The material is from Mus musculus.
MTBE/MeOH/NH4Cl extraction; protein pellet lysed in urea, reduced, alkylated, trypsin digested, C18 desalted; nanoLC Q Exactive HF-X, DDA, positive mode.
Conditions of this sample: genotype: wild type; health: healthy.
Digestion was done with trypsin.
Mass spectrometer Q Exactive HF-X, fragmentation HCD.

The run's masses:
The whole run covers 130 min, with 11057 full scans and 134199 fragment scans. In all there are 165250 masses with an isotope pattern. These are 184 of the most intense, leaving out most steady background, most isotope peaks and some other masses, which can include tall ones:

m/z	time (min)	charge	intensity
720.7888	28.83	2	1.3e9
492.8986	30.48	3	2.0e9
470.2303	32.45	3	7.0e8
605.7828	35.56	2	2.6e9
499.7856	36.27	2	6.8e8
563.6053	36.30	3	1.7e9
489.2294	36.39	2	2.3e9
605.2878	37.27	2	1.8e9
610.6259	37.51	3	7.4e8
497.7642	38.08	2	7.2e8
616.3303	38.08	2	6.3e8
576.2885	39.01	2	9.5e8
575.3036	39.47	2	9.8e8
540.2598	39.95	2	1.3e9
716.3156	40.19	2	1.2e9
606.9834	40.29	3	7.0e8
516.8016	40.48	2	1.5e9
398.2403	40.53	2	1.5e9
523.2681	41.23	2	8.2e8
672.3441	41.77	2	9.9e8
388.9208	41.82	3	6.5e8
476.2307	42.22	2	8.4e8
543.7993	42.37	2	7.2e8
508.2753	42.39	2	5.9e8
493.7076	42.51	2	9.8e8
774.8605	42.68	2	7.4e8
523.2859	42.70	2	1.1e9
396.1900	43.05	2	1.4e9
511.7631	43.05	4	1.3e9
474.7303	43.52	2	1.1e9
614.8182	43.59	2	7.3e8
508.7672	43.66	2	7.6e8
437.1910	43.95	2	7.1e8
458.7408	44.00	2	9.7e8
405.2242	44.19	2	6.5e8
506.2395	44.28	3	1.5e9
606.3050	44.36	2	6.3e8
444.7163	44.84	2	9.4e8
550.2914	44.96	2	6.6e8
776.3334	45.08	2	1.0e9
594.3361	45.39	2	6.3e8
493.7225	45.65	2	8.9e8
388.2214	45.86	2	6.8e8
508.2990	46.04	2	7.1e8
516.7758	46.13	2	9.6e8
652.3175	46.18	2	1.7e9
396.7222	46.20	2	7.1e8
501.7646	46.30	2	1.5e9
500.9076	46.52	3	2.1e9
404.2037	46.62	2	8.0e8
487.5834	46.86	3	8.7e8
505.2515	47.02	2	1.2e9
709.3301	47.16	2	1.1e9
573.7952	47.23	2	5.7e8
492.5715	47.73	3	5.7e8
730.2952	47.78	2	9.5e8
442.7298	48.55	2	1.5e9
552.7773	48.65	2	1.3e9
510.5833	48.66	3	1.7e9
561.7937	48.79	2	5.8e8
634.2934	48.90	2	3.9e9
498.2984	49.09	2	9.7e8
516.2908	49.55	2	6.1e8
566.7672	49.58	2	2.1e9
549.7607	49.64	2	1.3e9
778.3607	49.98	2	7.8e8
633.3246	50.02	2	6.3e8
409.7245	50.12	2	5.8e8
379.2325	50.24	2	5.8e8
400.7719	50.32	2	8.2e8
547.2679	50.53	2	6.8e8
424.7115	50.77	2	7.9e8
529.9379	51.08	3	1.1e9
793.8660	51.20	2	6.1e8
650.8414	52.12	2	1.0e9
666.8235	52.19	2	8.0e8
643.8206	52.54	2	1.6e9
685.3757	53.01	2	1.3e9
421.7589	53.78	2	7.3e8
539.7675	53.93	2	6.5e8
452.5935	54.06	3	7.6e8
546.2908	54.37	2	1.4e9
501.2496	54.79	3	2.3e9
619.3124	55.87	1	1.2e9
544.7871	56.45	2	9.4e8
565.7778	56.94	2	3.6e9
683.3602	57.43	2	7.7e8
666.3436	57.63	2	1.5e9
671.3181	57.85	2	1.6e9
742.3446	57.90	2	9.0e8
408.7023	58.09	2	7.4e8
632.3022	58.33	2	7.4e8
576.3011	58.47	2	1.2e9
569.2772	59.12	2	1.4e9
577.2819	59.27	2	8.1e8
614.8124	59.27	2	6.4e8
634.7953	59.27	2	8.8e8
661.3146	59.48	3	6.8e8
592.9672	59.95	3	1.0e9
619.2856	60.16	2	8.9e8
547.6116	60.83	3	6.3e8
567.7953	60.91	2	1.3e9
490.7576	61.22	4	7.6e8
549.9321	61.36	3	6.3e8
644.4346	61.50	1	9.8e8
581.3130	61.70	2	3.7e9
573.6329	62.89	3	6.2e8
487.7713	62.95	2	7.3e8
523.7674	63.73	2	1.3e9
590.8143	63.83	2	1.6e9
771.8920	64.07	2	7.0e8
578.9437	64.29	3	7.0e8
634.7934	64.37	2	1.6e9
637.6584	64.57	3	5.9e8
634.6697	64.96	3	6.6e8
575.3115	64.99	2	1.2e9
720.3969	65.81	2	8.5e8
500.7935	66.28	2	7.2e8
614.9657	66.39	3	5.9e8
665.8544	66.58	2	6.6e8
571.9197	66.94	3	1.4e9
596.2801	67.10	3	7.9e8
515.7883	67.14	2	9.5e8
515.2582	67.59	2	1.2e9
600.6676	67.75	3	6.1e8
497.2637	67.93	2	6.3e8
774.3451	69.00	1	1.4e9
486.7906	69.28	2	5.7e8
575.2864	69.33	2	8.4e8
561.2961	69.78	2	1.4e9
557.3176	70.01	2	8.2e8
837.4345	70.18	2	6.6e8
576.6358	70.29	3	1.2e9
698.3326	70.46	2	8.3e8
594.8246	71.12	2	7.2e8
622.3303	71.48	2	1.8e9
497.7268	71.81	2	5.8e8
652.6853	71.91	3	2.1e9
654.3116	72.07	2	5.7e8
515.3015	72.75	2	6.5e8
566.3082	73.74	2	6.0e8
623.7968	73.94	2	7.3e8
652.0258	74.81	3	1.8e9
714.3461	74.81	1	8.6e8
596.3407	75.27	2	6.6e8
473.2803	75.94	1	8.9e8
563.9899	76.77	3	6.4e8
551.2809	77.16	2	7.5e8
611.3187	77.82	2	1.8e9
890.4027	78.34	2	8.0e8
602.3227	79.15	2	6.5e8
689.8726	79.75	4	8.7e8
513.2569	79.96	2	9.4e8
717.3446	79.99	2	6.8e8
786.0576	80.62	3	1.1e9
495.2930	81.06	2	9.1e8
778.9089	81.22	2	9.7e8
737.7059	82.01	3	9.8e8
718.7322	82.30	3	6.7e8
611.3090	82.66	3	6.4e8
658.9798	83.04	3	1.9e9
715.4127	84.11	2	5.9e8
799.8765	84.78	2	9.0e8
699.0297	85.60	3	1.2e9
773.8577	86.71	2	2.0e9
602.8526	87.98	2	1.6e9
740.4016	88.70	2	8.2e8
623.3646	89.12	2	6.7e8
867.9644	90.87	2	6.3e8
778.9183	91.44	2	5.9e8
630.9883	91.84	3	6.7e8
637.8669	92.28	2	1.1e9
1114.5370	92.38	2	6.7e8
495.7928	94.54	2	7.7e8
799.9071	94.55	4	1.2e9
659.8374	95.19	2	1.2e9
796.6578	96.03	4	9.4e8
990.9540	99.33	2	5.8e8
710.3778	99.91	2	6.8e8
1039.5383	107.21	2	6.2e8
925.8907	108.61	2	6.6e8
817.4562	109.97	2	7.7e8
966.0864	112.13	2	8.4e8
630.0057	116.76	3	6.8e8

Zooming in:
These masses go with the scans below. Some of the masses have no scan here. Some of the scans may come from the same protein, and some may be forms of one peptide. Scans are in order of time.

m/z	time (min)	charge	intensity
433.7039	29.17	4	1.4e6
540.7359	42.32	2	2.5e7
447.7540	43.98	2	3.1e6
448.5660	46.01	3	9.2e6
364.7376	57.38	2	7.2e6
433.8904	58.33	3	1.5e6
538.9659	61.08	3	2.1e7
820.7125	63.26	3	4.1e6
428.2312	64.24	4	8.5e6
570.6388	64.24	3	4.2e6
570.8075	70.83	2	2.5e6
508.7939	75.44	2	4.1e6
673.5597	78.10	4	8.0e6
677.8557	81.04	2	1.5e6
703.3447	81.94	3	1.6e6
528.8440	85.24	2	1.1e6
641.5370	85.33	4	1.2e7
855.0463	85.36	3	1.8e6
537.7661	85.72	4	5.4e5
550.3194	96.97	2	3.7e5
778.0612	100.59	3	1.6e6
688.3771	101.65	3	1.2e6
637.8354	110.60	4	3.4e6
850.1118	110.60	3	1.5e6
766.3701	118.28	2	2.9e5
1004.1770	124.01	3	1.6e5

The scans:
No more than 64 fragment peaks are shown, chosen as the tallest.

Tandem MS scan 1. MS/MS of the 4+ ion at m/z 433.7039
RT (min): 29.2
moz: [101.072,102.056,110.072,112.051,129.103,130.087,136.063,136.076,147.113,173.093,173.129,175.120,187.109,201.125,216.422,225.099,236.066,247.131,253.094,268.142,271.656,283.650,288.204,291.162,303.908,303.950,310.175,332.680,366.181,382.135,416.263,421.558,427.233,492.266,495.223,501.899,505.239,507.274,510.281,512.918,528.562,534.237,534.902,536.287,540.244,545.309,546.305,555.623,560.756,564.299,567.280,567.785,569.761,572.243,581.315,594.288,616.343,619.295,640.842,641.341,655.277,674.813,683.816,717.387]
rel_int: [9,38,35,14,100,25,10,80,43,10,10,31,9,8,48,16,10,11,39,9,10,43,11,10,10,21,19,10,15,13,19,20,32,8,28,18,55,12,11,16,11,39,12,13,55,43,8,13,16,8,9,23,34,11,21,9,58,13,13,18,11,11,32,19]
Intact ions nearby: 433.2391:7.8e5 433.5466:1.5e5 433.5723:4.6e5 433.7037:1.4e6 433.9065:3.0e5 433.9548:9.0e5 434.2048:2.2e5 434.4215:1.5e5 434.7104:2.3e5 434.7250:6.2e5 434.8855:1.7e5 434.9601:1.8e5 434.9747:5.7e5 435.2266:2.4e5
Marked peaks: 101.072 -> imm. Q; 102.056 -> imm. E; 110.072 -> imm. H; 129.103 -> y(1)-H2O; 130.087 -> y(1)-NH3; 136.076 -> imm. Y; 147.113 -> y(1); 201.125 -> a(2); 310.175 -> y(2); 366.181 -> b(3); 382.135 -> int DHE; 495.223 -> b(4); 501.899 -> y(13)³⁺; 505.239 -> y(9)²⁺; 540.244 -> y(14)³⁺; 560.756 -> y(10)-H2O²⁺; 567.280 -> y(4); 569.761 -> y(10)²⁺; 594.288 -> b(5); 619.295 -> y(11)²⁺; 674.813 -> y(12)-H2O²⁺; 683.816 -> y(12)²⁺
Peptide call: LDHEVEGGRGDEQYK
Estimated probability: 99%
Other candidates: -
Further peaks fit a co-eluting peptide: QRPQATAEQIR, charge 3, m/z 433.24; its peaks: 175.120 -> y(1); 288.204 -> y(2); 416.263 -> y(3); 510.281 -> b(4); 545.309 -> y(4); 581.315 -> b(5); 616.343 -> y(5); 717.387 -> y(6)

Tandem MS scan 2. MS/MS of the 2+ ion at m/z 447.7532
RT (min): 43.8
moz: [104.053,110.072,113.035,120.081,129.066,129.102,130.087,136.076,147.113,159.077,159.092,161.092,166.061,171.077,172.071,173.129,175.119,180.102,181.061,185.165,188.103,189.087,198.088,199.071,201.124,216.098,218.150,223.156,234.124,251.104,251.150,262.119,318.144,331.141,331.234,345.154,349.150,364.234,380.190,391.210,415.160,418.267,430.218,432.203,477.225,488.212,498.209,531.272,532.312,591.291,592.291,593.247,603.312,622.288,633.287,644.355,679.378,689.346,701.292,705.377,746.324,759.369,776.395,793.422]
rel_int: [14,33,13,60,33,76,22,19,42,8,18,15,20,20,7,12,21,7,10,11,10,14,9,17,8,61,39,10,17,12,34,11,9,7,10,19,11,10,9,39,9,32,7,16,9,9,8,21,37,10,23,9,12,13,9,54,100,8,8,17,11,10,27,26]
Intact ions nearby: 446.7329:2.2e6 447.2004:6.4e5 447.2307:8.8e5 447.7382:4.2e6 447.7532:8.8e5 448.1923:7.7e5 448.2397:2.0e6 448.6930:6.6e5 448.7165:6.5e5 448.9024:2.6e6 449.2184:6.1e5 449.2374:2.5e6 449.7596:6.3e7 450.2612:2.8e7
Marked peaks: 110.072 -> imm. H; 175.119 -> y(1); 223.156 -> a(2); 251.150 -> b(2); 364.234 -> b(3); 391.210 -> y(6)²⁺; 432.203 -> y(3); 531.272 -> y(4); 644.355 -> y(5)
Peptide call: IHLVPC(+57.02)R
Estimated probability: 99%
Other candidates: -

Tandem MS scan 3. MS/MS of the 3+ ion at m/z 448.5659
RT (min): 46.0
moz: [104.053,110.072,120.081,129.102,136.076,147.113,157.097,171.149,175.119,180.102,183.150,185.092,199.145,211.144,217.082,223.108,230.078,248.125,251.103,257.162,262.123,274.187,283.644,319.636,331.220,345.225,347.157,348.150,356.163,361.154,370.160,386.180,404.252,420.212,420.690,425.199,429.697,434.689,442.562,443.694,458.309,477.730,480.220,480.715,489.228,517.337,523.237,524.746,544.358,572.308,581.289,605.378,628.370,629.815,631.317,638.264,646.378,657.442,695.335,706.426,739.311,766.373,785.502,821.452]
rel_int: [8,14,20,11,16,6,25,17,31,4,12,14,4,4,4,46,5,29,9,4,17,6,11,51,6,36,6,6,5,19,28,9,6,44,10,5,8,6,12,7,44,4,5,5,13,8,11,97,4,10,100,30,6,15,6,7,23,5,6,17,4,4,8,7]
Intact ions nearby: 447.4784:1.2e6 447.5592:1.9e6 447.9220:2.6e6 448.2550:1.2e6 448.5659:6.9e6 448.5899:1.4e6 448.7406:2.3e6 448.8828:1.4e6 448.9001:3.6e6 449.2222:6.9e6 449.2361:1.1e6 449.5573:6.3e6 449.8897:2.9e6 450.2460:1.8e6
Marked peaks: 110.072 -> imm. H; 120.081 -> imm. F; 175.119 -> y(1); 257.162 -> y(2)-NH3; 262.123 -> b(4)²⁺; 274.187 -> y(2); 319.636 -> b(5)²⁺; 345.225 -> y(3); 361.154 -> b(6)-H2O²⁺; 370.160 -> b(6)²⁺; 386.180 -> b(3); 434.689 -> b(7)-H2O²⁺; 442.562 -> parent-H2O³⁺; 443.694 -> b(7)²⁺; 458.309 -> y(4); 523.237 -> b(4); 605.378 -> y(5); 638.264 -> b(5); 706.426 -> y(6); 739.311 -> b(6); 821.452 -> y(7)
Peptide call: NRDHDTFLAVR
Estimated probability: 99%
Other candidates: -

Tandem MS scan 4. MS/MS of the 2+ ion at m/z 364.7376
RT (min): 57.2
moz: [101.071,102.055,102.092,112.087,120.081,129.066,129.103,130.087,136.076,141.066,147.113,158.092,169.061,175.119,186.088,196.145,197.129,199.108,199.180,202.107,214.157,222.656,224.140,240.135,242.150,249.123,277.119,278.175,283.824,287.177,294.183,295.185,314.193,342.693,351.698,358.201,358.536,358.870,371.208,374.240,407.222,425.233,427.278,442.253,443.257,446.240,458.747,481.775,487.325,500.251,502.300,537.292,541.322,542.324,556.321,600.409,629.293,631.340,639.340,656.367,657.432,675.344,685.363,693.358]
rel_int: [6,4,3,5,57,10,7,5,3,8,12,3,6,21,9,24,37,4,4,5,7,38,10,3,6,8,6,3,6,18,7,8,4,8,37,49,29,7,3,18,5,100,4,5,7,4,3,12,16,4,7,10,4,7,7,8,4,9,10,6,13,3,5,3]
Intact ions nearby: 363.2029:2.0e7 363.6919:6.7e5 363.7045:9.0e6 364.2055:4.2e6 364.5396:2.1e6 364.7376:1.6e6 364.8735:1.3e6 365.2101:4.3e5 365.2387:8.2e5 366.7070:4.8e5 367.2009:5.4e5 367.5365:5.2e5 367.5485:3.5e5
Marked peaks: 101.071 -> a(2); 129.066 -> b(2); 129.103 -> y(1)-H2O; 130.087 -> y(1)-NH3; 147.113 -> y(1); 214.157 -> a(3); 224.140 -> b(3)-H2O; 242.150 -> b(3); 374.240 -> y(4); 487.325 -> y(5); 600.409 -> y(6); 657.432 -> y(7)
Peptide call: AGLIGGIK
Estimated probability: 90%
Other candidates: -

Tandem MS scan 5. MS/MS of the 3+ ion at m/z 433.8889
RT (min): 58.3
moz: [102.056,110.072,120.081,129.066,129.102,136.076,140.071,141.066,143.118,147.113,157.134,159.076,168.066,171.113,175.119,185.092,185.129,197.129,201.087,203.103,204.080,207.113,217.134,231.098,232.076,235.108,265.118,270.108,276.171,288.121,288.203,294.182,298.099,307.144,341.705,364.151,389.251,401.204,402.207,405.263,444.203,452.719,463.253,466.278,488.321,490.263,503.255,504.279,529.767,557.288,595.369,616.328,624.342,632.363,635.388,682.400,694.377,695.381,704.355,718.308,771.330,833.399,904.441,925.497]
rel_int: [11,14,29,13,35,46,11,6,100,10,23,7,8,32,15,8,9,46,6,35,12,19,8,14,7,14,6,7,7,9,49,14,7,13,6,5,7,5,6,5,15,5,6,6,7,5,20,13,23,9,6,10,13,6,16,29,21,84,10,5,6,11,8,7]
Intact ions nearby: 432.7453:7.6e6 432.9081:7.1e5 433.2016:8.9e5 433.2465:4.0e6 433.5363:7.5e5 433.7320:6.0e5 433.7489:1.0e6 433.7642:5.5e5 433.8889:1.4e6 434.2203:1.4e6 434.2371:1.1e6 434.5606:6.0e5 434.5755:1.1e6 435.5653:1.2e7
Marked peaks: none made
Peptide call: none found
Several fragments fit a peptide of similar m/z: TEYAEFLHC(+57.02)K, charge 3, m/z 433.20; its peaks: 147.113 -> y(1); 231.098 -> b(2); 307.144 -> y(2); 444.203 -> y(3); 557.288 -> y(4); 704.355 -> y(5); 833.399 -> y(6); 904.441 -> y(7)

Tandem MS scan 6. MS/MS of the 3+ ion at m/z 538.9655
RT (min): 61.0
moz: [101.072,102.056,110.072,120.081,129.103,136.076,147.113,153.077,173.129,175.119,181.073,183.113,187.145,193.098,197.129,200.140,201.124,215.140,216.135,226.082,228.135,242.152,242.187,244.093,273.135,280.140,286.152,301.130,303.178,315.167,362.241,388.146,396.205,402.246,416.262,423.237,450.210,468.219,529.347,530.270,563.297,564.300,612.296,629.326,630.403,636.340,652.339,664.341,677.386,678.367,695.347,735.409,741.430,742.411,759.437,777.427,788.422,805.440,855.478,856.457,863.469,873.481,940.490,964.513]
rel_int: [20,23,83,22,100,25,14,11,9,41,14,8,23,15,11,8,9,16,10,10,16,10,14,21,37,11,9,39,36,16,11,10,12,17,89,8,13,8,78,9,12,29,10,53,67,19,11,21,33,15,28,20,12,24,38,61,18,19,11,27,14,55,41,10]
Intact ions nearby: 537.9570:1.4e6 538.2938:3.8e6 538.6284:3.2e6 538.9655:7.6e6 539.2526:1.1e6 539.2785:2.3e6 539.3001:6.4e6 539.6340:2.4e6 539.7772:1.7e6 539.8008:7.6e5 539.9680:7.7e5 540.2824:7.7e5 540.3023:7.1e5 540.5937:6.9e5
Marked peaks: 101.072 -> imm. Q; 102.056 -> imm. E; 175.119 -> y(1); 242.187 -> b(2); 286.152 -> y(2)-NH3; 303.178 -> y(2); 315.167 -> b(6)²⁺; 388.146 -> int GSNE; 416.262 -> y(3); 529.347 -> y(4); 612.296 -> b(6)-NH3; 629.326 -> b(6); 741.430 -> y(6)-H2O; 742.411 -> b(7); 759.437 -> y(6); 855.478 -> y(7)-H2O; 856.457 -> b(8); 873.481 -> y(7)
Peptide call: LKGSNELNETLLQR
Estimated probability: 99%
Other candidates: -
Further peaks fit a co-eluting peptide: HYLFDVQR, charge 2, m/z 539.28; its peaks: 301.130 -> b(2); 402.246 -> y(3); 664.341 -> y(5); 777.427 -> y(6); 940.490 -> y(7)

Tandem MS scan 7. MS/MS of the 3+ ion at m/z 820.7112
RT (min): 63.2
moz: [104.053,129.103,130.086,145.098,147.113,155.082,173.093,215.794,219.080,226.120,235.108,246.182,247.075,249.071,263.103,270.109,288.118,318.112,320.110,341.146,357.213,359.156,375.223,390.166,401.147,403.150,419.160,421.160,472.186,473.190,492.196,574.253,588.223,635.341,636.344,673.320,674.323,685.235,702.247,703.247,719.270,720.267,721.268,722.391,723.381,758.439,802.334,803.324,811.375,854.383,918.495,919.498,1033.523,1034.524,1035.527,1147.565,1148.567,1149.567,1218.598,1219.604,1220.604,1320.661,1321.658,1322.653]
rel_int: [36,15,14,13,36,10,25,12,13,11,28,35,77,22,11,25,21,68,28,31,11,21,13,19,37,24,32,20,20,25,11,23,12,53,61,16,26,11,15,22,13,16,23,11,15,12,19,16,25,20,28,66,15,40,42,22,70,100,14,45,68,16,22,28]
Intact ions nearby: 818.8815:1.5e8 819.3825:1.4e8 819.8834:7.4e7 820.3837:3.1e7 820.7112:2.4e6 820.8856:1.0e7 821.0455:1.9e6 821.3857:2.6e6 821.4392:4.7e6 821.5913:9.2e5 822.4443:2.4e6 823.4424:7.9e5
Marked peaks: none made
Peptide call: not identified

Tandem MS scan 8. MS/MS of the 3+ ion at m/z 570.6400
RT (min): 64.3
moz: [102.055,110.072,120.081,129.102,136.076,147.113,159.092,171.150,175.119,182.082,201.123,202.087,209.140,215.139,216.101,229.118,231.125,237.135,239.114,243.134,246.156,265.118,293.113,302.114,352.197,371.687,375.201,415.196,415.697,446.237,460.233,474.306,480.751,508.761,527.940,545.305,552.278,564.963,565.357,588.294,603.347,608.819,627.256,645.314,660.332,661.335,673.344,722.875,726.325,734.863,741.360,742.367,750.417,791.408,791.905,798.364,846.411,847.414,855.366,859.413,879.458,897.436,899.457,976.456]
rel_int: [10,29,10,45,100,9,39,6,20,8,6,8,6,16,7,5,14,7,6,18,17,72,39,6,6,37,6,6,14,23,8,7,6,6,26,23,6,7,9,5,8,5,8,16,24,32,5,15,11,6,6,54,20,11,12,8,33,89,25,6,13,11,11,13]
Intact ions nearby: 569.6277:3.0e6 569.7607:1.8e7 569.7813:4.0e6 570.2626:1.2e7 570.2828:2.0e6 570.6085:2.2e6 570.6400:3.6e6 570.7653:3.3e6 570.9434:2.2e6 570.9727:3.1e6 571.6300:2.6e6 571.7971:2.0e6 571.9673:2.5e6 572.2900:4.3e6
Marked peaks: 102.055 -> imm. E; 110.072 -> imm. H; 120.081 -> imm. F; 175.119 -> y(1); 474.306 -> y(4); 480.751 -> b(8)²⁺; 508.761 -> y(8)²⁺; 527.940 -> y(13)³⁺; 552.278 -> y(9)²⁺; 564.963 -> parent-NH3³⁺; 603.347 -> y(5); 608.819 -> y(10)²⁺; 673.344 -> y(11)²⁺; 722.875 -> y(12)²⁺; 750.417 -> y(6); 791.408 -> y(13)²⁺; 791.905 -> y(13)²⁺+i; 879.458 -> y(7)
Peptide call: KHVELSHEFESLVR
Estimated probability: 90%
Other candidates: -
Further peaks fit a co-eluting peptide: THLC(+57.02)DVEIPGQGPMR, charge 3, m/z 570.61; its peaks: 239.114 -> b(2); 352.197 -> b(3); 460.233 -> y(4); 588.294 -> y(5); 627.256 -> b(5); 645.314 -> y(6); 726.325 -> b(6); 742.367 -> y(7); 855.366 -> b(7)

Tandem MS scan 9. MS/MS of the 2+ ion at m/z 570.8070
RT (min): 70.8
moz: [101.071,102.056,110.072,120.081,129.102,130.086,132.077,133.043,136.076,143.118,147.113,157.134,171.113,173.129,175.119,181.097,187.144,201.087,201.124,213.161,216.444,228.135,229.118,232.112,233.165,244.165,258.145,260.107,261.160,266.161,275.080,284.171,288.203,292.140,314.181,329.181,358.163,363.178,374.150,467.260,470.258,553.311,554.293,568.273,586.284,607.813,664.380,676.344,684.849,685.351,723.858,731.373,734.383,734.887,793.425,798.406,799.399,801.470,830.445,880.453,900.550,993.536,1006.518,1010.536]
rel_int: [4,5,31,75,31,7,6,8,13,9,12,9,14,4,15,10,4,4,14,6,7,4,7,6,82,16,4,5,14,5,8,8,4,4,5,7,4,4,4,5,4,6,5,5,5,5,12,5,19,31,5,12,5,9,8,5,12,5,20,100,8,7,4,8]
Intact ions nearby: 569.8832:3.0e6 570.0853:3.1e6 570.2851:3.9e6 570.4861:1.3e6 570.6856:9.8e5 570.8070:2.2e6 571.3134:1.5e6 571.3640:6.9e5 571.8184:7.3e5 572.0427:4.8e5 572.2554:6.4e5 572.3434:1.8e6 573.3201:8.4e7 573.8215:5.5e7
Marked peaks: 102.056 -> imm. E; 120.081 -> imm. F; 136.076 -> imm. Y; 173.129 -> int IS-CO; 175.119 -> y(1); 201.124 -> int IS; 213.161 -> int LV; 233.165 -> a(2); 261.160 -> b(2); 664.380 -> y(5); 793.425 -> y(6); 880.453 -> y(7); 993.536 -> y(8)
Peptide call: FISENYLVR
Estimated probability: 99%
Other candidates: -

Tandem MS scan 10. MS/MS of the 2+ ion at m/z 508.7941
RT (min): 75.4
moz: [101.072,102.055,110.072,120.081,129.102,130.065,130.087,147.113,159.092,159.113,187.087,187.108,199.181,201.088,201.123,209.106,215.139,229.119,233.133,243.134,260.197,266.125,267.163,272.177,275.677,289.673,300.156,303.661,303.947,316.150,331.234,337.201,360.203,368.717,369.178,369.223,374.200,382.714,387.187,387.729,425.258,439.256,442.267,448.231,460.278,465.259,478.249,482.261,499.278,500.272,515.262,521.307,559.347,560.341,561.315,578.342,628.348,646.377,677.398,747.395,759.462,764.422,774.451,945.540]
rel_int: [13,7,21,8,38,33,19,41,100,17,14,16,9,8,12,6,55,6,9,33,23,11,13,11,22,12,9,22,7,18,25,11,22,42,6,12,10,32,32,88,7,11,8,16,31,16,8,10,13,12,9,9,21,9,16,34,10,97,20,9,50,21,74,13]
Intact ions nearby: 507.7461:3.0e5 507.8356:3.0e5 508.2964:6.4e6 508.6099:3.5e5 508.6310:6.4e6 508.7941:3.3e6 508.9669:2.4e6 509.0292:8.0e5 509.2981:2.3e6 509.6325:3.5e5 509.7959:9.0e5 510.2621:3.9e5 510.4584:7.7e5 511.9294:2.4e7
Marked peaks: 102.055 -> imm. E; 120.081 -> imm. F; 129.102 -> y(1)-H2O; 130.087 -> y(1)-NH3; 147.113 -> y(1); 215.139 -> a(2); 243.134 -> b(2); 260.197 -> y(2); 387.729 -> y(7)²⁺; 515.262 -> int PGVNF; 521.307 -> y(4); 628.348 -> int PGVNFL; 677.398 -> y(6); 774.451 -> y(7)
Peptide call: IEPGVNFLK
Estimated probability: 99%
Other candidates: -
Further peaks fit a co-eluting peptide: KAHQLWLSVEALK, charge 3, m/z 508.30; its peaks: 331.234 -> y(3); 337.201 -> b(3); 460.278 -> y(4); 465.259 -> b(4); 559.347 -> y(5); 578.342 -> b(5); 646.377 -> y(6); 759.462 -> y(7); 764.422 -> b(6); 945.540 -> y(8)

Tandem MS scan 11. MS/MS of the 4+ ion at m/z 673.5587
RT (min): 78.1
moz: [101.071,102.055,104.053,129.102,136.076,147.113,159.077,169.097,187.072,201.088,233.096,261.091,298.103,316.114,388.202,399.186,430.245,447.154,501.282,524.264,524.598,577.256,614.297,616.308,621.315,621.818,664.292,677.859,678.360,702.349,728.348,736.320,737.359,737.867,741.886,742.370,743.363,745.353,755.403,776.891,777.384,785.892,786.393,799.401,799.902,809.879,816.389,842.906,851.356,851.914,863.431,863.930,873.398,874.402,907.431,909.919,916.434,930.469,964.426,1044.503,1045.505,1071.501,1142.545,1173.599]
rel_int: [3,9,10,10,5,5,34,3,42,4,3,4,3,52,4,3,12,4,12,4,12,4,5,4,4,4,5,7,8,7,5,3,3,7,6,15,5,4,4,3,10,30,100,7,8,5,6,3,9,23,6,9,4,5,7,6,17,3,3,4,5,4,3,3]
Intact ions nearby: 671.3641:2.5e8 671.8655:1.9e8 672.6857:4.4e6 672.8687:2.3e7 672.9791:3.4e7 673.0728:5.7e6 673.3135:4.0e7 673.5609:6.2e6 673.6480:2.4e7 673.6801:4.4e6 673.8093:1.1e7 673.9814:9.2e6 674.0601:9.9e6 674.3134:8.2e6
Marked peaks: 102.055 -> imm. E; 104.053 -> imm. M; 136.076 -> imm. Y; 388.202 -> b(4); 399.186 -> y(11)³⁺; 614.297 -> b(6); 728.348 -> y(13)²⁺; 809.879 -> y(14)²⁺; 873.398 -> b(9); 874.402 -> y(15)²⁺; 909.919 -> y(16)²⁺
Peptide call: KMGAPEAGMAEYLFDKHTLGHGDES
Estimated probability: 90%
Other candidates: -
Further peaks fit a co-eluting peptide: DAEMPATEKDLAEDAPWK, charge 3, m/z 672.98; its peaks: 147.113 -> y(1); 187.072 -> b(2); 316.114 -> b(3); 430.245 -> y(3); 447.154 -> b(4); 501.282 -> y(4); 616.308 -> y(5); 745.353 -> y(6); 816.389 -> y(7); 1044.503 -> y(9)

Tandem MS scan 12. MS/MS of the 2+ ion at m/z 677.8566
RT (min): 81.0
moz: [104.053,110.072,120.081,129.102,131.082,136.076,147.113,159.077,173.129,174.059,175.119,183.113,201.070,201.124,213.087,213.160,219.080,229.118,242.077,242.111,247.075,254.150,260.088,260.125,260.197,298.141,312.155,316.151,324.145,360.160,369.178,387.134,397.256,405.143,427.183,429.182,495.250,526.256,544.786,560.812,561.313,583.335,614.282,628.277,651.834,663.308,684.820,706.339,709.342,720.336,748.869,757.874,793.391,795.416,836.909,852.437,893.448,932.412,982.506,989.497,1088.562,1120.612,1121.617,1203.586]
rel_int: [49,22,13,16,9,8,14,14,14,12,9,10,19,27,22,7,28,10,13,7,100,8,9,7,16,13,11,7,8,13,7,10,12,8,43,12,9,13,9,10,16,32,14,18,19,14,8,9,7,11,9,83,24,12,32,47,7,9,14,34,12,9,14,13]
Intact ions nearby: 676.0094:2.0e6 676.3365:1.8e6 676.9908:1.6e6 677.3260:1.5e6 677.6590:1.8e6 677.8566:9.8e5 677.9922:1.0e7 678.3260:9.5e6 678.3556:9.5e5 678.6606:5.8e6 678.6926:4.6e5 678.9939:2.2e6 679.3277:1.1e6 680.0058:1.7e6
Marked peaks: 104.053 -> imm. M; 120.081 -> imm. F; 129.102 -> y(1)-H2O; 131.082 -> a(2); 147.113 -> y(1); 159.077 -> b(2); 242.111 -> b(3)-H2O; 260.125 -> b(3); 982.506 -> y(8)
Peptide call: TGTLTQNIMTFK
Estimated probability: 90%
Other candidates: -

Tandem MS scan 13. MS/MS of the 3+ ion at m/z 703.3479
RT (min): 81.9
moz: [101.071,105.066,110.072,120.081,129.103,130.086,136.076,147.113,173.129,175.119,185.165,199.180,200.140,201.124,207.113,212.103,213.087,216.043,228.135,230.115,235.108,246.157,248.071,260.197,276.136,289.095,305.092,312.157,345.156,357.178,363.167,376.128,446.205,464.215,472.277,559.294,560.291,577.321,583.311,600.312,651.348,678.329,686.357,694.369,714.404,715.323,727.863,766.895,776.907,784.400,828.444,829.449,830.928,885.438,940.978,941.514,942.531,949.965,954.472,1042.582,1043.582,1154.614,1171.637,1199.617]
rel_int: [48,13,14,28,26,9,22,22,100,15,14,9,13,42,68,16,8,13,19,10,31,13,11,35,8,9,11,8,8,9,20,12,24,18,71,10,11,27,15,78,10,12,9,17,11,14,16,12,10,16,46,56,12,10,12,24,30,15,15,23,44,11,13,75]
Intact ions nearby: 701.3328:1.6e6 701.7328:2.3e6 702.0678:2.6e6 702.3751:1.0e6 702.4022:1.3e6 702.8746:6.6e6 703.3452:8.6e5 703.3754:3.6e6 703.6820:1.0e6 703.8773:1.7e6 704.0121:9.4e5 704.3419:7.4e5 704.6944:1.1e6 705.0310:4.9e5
Marked peaks: 110.072 -> imm. H; 120.081 -> imm. F; 136.076 -> imm. Y; 173.129 -> a(2); 175.119 -> y(1); 201.124 -> b(2); 212.103 -> int PGG; 246.157 -> y(2); 276.136 -> int GAF; 289.095 -> int C(+57.02)GA; 305.092 -> int SC(+57.02)G; 363.167 -> int GAFS; 376.128 -> int SC(+57.02)GA; 600.312 -> y(11)²⁺; 651.348 -> y(5); 766.895 -> y(14)²⁺; 830.928 -> y(16)²⁺; 1199.617 -> y(11)
Peptide call: SISC(+57.02)GAFSVPGGHSLYLEAR
Estimated probability: 90%
Other candidates: -

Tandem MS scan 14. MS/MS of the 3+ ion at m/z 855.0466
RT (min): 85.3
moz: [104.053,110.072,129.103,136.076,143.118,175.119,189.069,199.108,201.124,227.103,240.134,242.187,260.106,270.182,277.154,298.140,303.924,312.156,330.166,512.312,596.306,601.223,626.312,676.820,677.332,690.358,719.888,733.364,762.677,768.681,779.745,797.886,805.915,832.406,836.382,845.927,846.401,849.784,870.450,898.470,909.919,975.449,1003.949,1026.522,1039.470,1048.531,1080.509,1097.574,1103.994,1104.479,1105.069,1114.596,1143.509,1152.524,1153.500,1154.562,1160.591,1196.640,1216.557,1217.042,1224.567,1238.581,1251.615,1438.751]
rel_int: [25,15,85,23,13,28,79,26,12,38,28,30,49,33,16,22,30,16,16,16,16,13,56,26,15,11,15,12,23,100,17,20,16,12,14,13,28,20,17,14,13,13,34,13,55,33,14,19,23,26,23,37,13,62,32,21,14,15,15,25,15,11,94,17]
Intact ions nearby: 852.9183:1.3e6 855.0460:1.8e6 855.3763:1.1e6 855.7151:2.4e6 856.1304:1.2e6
Marked peaks: 104.053 -> imm. M; 110.072 -> imm. H; 136.076 -> imm. Y; 189.069 -> b(2); 260.106 -> b(3); 298.140 -> int APE; 601.223 -> y(6); 768.681 -> y(21)³⁺; 909.919 -> y(16)²⁺; 975.449 -> y(17)²⁺; 1003.949 -> y(18)²⁺; 1039.470 -> y(19)²⁺; 1080.509 -> y(10); 1103.994 -> y(20)²⁺; 1143.509 -> y(21)-H2O²⁺; 1152.524 -> y(21)²⁺; 1216.557 -> y(23)²⁺
Peptide call: MGAPEAGMAEYLFDKHTLGHGDES
Estimated probability: 90%
Other candidates: -

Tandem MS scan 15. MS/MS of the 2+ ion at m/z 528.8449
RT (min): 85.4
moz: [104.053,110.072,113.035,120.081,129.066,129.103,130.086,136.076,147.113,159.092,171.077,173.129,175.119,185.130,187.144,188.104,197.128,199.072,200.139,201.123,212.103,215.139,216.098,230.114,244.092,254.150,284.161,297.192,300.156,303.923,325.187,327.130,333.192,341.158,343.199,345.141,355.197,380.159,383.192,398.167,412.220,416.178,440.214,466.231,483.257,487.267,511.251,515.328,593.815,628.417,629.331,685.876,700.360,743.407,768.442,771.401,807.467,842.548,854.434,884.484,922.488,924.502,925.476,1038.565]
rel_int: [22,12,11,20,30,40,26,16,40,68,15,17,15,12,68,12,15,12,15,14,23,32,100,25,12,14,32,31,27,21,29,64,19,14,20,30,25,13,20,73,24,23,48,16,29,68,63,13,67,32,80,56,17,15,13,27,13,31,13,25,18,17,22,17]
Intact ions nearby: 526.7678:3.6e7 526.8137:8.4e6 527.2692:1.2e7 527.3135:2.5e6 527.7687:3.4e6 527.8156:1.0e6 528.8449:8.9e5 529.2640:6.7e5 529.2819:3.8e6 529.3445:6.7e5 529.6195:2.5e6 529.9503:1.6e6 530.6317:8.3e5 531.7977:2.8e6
Marked peaks: 175.119 -> y(1); 187.144 -> a(2); 197.128 -> b(2)-H2O; 215.139 -> b(2); 515.328 -> y(4); 628.417 -> y(5); 842.548 -> y(7)
Peptide call: TLTILIVQR
Estimated probability: 90%
Other candidates: -

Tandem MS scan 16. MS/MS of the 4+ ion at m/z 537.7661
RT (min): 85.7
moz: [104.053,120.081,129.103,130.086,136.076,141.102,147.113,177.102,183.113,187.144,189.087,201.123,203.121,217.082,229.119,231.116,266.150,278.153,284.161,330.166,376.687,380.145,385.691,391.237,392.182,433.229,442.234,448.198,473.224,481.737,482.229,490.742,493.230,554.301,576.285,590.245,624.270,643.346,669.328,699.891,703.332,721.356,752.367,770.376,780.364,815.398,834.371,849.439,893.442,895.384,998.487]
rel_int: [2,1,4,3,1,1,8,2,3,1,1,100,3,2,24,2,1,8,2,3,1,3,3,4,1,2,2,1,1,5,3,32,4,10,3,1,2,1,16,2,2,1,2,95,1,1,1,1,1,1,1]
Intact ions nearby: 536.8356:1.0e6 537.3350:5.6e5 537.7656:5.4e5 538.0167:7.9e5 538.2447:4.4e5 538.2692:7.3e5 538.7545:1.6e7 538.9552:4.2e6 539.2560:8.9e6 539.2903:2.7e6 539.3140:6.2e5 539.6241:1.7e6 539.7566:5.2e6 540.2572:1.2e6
Marked peaks: none made
Peptide call: unknown

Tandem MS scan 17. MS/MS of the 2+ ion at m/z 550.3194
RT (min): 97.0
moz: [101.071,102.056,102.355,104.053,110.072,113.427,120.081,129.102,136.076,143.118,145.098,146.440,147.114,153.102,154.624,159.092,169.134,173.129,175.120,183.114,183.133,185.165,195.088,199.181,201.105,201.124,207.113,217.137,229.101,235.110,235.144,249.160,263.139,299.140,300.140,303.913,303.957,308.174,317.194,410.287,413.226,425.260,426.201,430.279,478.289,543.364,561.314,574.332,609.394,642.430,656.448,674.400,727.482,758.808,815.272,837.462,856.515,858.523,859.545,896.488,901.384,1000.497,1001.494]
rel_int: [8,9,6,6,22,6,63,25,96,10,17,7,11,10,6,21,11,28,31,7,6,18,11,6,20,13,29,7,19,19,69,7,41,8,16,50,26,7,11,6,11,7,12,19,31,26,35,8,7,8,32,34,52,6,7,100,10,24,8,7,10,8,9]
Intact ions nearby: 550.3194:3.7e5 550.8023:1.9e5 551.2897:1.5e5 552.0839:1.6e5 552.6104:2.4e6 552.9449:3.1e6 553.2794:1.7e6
Marked peaks: 104.053 -> imm. M; 175.120 -> y(1); 317.194 -> y(3); 430.279 -> y(4); 478.289 -> y(9)²⁺; 543.364 -> y(5); 656.448 -> y(6); 727.482 -> y(7); 858.523 -> y(8)
Peptide call: GSPMALLLAAR
Estimated probability: 99%
Other candidates: -

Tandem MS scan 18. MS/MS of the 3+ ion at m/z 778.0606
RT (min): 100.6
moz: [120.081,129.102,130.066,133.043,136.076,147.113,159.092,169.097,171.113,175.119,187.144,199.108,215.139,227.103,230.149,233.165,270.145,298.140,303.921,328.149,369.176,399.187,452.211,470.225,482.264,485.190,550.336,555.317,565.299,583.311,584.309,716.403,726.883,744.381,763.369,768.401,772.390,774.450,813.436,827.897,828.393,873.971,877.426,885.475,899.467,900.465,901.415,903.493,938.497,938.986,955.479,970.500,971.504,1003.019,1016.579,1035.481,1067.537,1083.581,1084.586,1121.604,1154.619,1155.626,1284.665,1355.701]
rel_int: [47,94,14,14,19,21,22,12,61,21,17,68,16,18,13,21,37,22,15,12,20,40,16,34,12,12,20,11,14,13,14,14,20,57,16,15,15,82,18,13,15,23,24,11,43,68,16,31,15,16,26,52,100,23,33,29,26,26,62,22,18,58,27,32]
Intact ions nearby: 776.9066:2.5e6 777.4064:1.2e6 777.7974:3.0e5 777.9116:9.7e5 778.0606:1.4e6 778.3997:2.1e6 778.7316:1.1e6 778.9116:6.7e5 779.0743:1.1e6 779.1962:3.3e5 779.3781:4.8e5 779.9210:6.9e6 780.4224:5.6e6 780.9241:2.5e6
Marked peaks: 120.081 -> imm. F; 129.102 -> y(1)-H2O; 147.113 -> y(1); 159.092 -> imm. W; 171.113 -> a(2); 199.108 -> b(2); 328.149 -> b(3); 485.190 -> int PEEE; 716.403 -> y(12)²⁺; 744.381 -> y(19)³⁺; 772.390 -> parent-NH3³⁺; 774.450 -> y(7); 828.393 -> b(14)²⁺; 873.971 -> y(15)²⁺; 885.475 -> y(8)-H2O; 903.493 -> y(8); 938.497 -> y(16)²⁺; 1003.019 -> y(17)²⁺; 1016.579 -> y(9); 1067.537 -> y(18)²⁺
Peptide call: TPEEESIDWTKIEPGVNFLK
Estimated probability: 99%
Other candidates: -

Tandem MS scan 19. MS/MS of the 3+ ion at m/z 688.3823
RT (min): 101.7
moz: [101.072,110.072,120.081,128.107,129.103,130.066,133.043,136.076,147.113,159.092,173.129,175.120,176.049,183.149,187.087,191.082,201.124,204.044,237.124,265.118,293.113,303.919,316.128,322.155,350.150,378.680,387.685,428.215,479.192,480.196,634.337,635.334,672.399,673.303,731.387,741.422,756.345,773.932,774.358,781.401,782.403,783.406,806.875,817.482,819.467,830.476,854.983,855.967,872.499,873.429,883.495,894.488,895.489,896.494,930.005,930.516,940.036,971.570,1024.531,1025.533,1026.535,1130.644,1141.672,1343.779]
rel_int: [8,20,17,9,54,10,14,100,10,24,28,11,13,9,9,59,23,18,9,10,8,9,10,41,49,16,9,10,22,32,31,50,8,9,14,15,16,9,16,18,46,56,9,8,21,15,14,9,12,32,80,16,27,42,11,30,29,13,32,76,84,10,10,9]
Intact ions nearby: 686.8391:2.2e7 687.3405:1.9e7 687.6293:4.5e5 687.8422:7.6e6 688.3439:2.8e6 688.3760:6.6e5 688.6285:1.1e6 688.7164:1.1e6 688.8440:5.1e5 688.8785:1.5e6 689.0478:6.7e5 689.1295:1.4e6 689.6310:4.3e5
Marked peaks: 110.072 -> imm. H; 120.081 -> imm. F; 136.076 -> imm. Y; 173.129 -> a(2); 201.124 -> b(2); 672.399 -> y(13)²⁺; 872.499 -> y(8); 971.570 -> y(9); 1141.672 -> y(11); 1343.779 -> y(13)
Peptide call: VTYENLTTGIVAIHSGFKL
Estimated probability: 90%
Other candidates: -

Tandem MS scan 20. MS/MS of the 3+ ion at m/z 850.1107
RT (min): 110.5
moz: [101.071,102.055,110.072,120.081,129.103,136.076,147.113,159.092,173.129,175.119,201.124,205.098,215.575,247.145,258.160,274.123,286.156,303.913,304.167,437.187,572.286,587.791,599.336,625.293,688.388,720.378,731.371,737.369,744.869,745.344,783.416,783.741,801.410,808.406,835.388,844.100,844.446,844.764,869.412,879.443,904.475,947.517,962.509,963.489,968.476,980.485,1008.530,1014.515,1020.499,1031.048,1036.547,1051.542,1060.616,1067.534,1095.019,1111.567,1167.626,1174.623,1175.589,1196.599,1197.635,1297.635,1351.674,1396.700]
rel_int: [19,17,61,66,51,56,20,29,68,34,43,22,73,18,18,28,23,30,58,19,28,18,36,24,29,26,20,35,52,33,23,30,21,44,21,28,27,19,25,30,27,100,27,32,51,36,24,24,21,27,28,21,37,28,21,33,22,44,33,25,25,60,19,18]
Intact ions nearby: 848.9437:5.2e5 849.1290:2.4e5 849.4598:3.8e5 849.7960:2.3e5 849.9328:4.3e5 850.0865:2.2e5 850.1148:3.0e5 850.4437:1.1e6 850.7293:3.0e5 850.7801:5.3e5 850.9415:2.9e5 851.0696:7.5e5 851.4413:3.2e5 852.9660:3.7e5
Marked peaks: 101.071 -> imm. Q; 102.055 -> imm. E; 110.072 -> imm. H; 159.092 -> imm. W; 173.129 -> a(2); 175.119 -> y(1); 201.124 -> b(2); 599.336 -> y(11)²⁺; 625.293 -> b(6); 744.869 -> b(13)²⁺; 783.416 -> y(14)-H2O²⁺; 801.410 -> b(14)²⁺; 835.388 -> b(8)-NH3; 844.100 -> parent-H2O³⁺; 844.446 -> parent-NH3³⁺; 904.475 -> y(16)-NH3²⁺; 947.517 -> y(9); 962.509 -> y(17)²⁺; 1031.048 -> y(18)²⁺; 1036.547 -> b(10); 1060.616 -> y(10); 1174.623 -> y(21)²⁺; 1351.674 -> b(12)
Peptide call: TVESAHVQLAWEHISDLASSVLR
Estimated probability: 90%
Other candidates: -
Further peaks fit a co-eluting peptide: FGVVTEVVMIYDAEK, charge 2, m/z 850.43; its peaks: 147.113 -> y(1); 205.098 -> b(2); 304.167 -> b(3); 869.412 -> y(7); 968.476 -> y(8); 1196.599 -> y(10); 1297.635 -> y(11); 1396.700 -> y(12)

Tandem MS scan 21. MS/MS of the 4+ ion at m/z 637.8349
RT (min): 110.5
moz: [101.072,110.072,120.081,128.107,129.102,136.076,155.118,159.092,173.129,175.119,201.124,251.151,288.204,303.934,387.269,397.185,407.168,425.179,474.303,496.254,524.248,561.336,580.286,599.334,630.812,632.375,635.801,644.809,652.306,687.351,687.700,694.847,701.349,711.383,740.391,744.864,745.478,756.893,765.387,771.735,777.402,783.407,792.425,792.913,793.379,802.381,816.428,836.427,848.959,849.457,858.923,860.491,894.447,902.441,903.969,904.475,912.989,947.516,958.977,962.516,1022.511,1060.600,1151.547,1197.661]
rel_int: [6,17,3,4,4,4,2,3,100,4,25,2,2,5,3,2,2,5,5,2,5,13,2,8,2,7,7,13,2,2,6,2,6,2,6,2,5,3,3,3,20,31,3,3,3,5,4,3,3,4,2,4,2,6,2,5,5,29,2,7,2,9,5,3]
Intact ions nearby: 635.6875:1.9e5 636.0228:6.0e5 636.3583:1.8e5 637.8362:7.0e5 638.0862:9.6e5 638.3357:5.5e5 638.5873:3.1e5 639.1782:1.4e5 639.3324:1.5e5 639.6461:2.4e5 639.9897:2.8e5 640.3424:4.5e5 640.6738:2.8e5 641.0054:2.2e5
The same neutral mass as scan 20, in a different charge state and at about the same time. Recurring here: that scan's b(2), b(13)²⁺, y(1), y(9), y(10), y(11)²⁺ and y(17)²⁺.
Marked peaks: 101.072 -> imm. Q; 110.072 -> imm. H; 159.092 -> imm. W; 173.129 -> a(2); 175.119 -> y(1); 201.124 -> b(2); 251.151 -> int HI; 288.204 -> y(2); 387.269 -> y(3); 425.179 -> int ESAH; 474.303 -> y(4); 561.336 -> y(5); 599.334 -> y(11)²⁺; 632.375 -> y(6); 687.700 -> y(18)³⁺; 711.383 -> y(19)³⁺; 740.391 -> y(20)³⁺; 744.864 -> b(13)²⁺; 756.893 -> y(13)²⁺; 783.407 -> y(21)³⁺; 792.425 -> y(14)²⁺; 816.428 -> y(22)³⁺; 848.959 -> y(15)²⁺; 849.457 -> y(15)²⁺+i; 860.491 -> y(8); 902.441 -> b(16)²⁺; 903.969 -> y(16)-H2O²⁺; 904.475 -> y(16)-NH3²⁺; 912.989 -> y(16)²⁺; 947.516 -> y(9); 958.977 -> b(17)²⁺; 962.516 -> y(17)²⁺; 1060.600 -> y(10); 1197.661 -> y(11)
Peptide call: TVESAHVQLAWEHISDLASSVLR
Estimated probability: 99%
Other candidates: -

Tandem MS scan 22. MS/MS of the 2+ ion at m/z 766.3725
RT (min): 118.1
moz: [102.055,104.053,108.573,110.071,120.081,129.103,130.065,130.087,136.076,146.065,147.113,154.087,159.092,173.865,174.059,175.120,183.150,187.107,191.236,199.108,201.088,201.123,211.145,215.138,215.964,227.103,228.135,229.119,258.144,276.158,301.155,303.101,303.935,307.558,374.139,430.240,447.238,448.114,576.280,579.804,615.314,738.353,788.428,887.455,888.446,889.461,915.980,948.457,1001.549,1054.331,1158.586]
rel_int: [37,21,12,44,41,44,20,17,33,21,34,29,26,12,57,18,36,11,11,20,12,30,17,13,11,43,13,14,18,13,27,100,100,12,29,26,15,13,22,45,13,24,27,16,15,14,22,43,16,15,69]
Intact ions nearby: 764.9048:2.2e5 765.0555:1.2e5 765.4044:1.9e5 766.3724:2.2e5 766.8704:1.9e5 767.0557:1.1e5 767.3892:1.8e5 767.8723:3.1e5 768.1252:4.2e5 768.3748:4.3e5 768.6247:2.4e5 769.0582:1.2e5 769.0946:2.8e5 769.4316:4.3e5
Marked peaks: 102.055 -> imm. E; 104.053 -> imm. M; 129.103 -> y(1)-H2O; 130.087 -> y(1)-NH3; 146.065 -> a(1); 147.113 -> y(1); 159.092 -> imm. W; 174.059 -> b(1); 303.101 -> b(2); 374.139 -> b(3); 447.238 -> y(3); 576.280 -> y(4); 579.804 -> y(9)²⁺; 615.314 -> y(10)²⁺; 788.428 -> y(6); 948.457 -> y(7); 1158.586 -> y(9)
Peptide call: (+42.01)-MEAPIC(+57.02)LVENWK
Estimated probability: 99%
Other candidates: -

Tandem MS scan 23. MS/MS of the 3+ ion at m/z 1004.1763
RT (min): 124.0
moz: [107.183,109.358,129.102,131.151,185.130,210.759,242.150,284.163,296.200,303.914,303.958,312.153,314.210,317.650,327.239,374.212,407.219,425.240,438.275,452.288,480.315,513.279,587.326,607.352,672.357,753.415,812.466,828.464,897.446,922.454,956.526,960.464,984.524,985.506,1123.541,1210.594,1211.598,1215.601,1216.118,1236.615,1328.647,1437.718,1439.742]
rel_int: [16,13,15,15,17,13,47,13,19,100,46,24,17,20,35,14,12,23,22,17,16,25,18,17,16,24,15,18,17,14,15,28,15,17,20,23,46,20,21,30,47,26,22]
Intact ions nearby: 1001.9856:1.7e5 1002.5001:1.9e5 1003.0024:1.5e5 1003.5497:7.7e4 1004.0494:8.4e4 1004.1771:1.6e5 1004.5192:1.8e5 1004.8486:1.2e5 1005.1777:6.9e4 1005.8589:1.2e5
Marked peaks: 185.130 -> b(2); 242.150 -> b(3); 452.288 -> b(5); 513.279 -> y(4)-NH3; 587.326 -> y(5); 828.464 -> y(7); 1215.601 -> y(20)²⁺; 1328.647 -> y(22)²⁺
Peptide call: LAGLPEDLFC(+57.02)HMDILESLQLQGNQLR
Estimated probability: 90%
Other candidates: -

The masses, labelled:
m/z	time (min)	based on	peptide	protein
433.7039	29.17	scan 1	LDHEVEGGRGDEQYK	Dock1
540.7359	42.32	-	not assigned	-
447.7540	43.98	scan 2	IHLVPC(+57.02)R	Ddc
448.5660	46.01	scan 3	NRDHDTFLAVR	Lman2
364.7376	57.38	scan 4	AGLIGGIK	Ddc
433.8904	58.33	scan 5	not assigned	-
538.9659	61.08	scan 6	LKGSNELNETLLQR	Ddc
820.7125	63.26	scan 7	not assigned	-
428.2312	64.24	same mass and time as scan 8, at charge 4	KHVELSHEFESLVR	Ddc
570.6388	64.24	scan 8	KHVELSHEFESLVR	Ddc
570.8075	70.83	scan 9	FISENYLVR	Dock1
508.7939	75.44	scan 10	IEPGVNFLK	Lman2
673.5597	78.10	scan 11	KMGAPEAGMAEYLFDKHTLGHGDES	Fth1
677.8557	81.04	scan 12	TGTLTQNIMTFK	Atp8b1 (or a close relative)
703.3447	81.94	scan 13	SISC(+57.02)GAFSVPGGHSLYLEAR	Gbp3
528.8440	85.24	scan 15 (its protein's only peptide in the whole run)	TLTILIVQR	Ceacam20 (rests on one peptide)
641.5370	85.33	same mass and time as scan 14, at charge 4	MGAPEAGMAEYLFDKHTLGHGDES	Fth1
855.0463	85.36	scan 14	MGAPEAGMAEYLFDKHTLGHGDES	Fth1
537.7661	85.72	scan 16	not assigned	-
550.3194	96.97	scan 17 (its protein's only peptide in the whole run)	GSPMALLLAAR	Uncharacterized protein C6orf132 homolog (Q91Z58) (rests on one peptide)
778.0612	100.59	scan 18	TPEEESIDWTKIEPGVNFLK	Lman2
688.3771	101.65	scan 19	VTYENLTTGIVAIHSGFKL	Coq5
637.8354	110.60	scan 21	TVESAHVQLAWEHISDLASSVLR	Ddc
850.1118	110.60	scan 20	TVESAHVQLAWEHISDLASSVLR	Ddc
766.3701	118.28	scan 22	(+42.01)-MEAPIC(+57.02)LVENWK	Gbp3
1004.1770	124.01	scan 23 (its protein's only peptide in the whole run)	LAGLPEDLFC(+57.02)HMDILESLQLQGNQLR	Cpn2 (rests on one peptide)

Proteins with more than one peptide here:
- Scans 1 and 9: 2 peptides of Dedicator of cytokinesis protein 1 (Dock1, Q8BUR4). These scans cover residues 254-262 and 1132-1146 of its 1865 residues.
- Scans 2, 4, 6, 8, 20 and 21: 5 peptides of Aromatic-L-amino-acid decarboxylase (Ddc, O88533). These scans cover residues 198-205, 380-393, 413-426, 433-439 and 454-476 of its 480 residues.
- Scans 3, 10 and 18: 3 peptides of Vesicular integral-membrane protein VIP36 (Lman2, Q9DBH5). These scans cover residues 210-220 and 283-302 of its 358 residues.
- Scans 11 and 14: 2 peptides of Ferritin heavy chain (Fth1, P09528). These scans cover residues 158-182 of its 182 residues.
- Scans 13 and 22: 2 peptides of Guanylate-binding protein 3 (Gbp3, Q61107). These scans cover residues 1-12 and 414-433 of its 620 residues.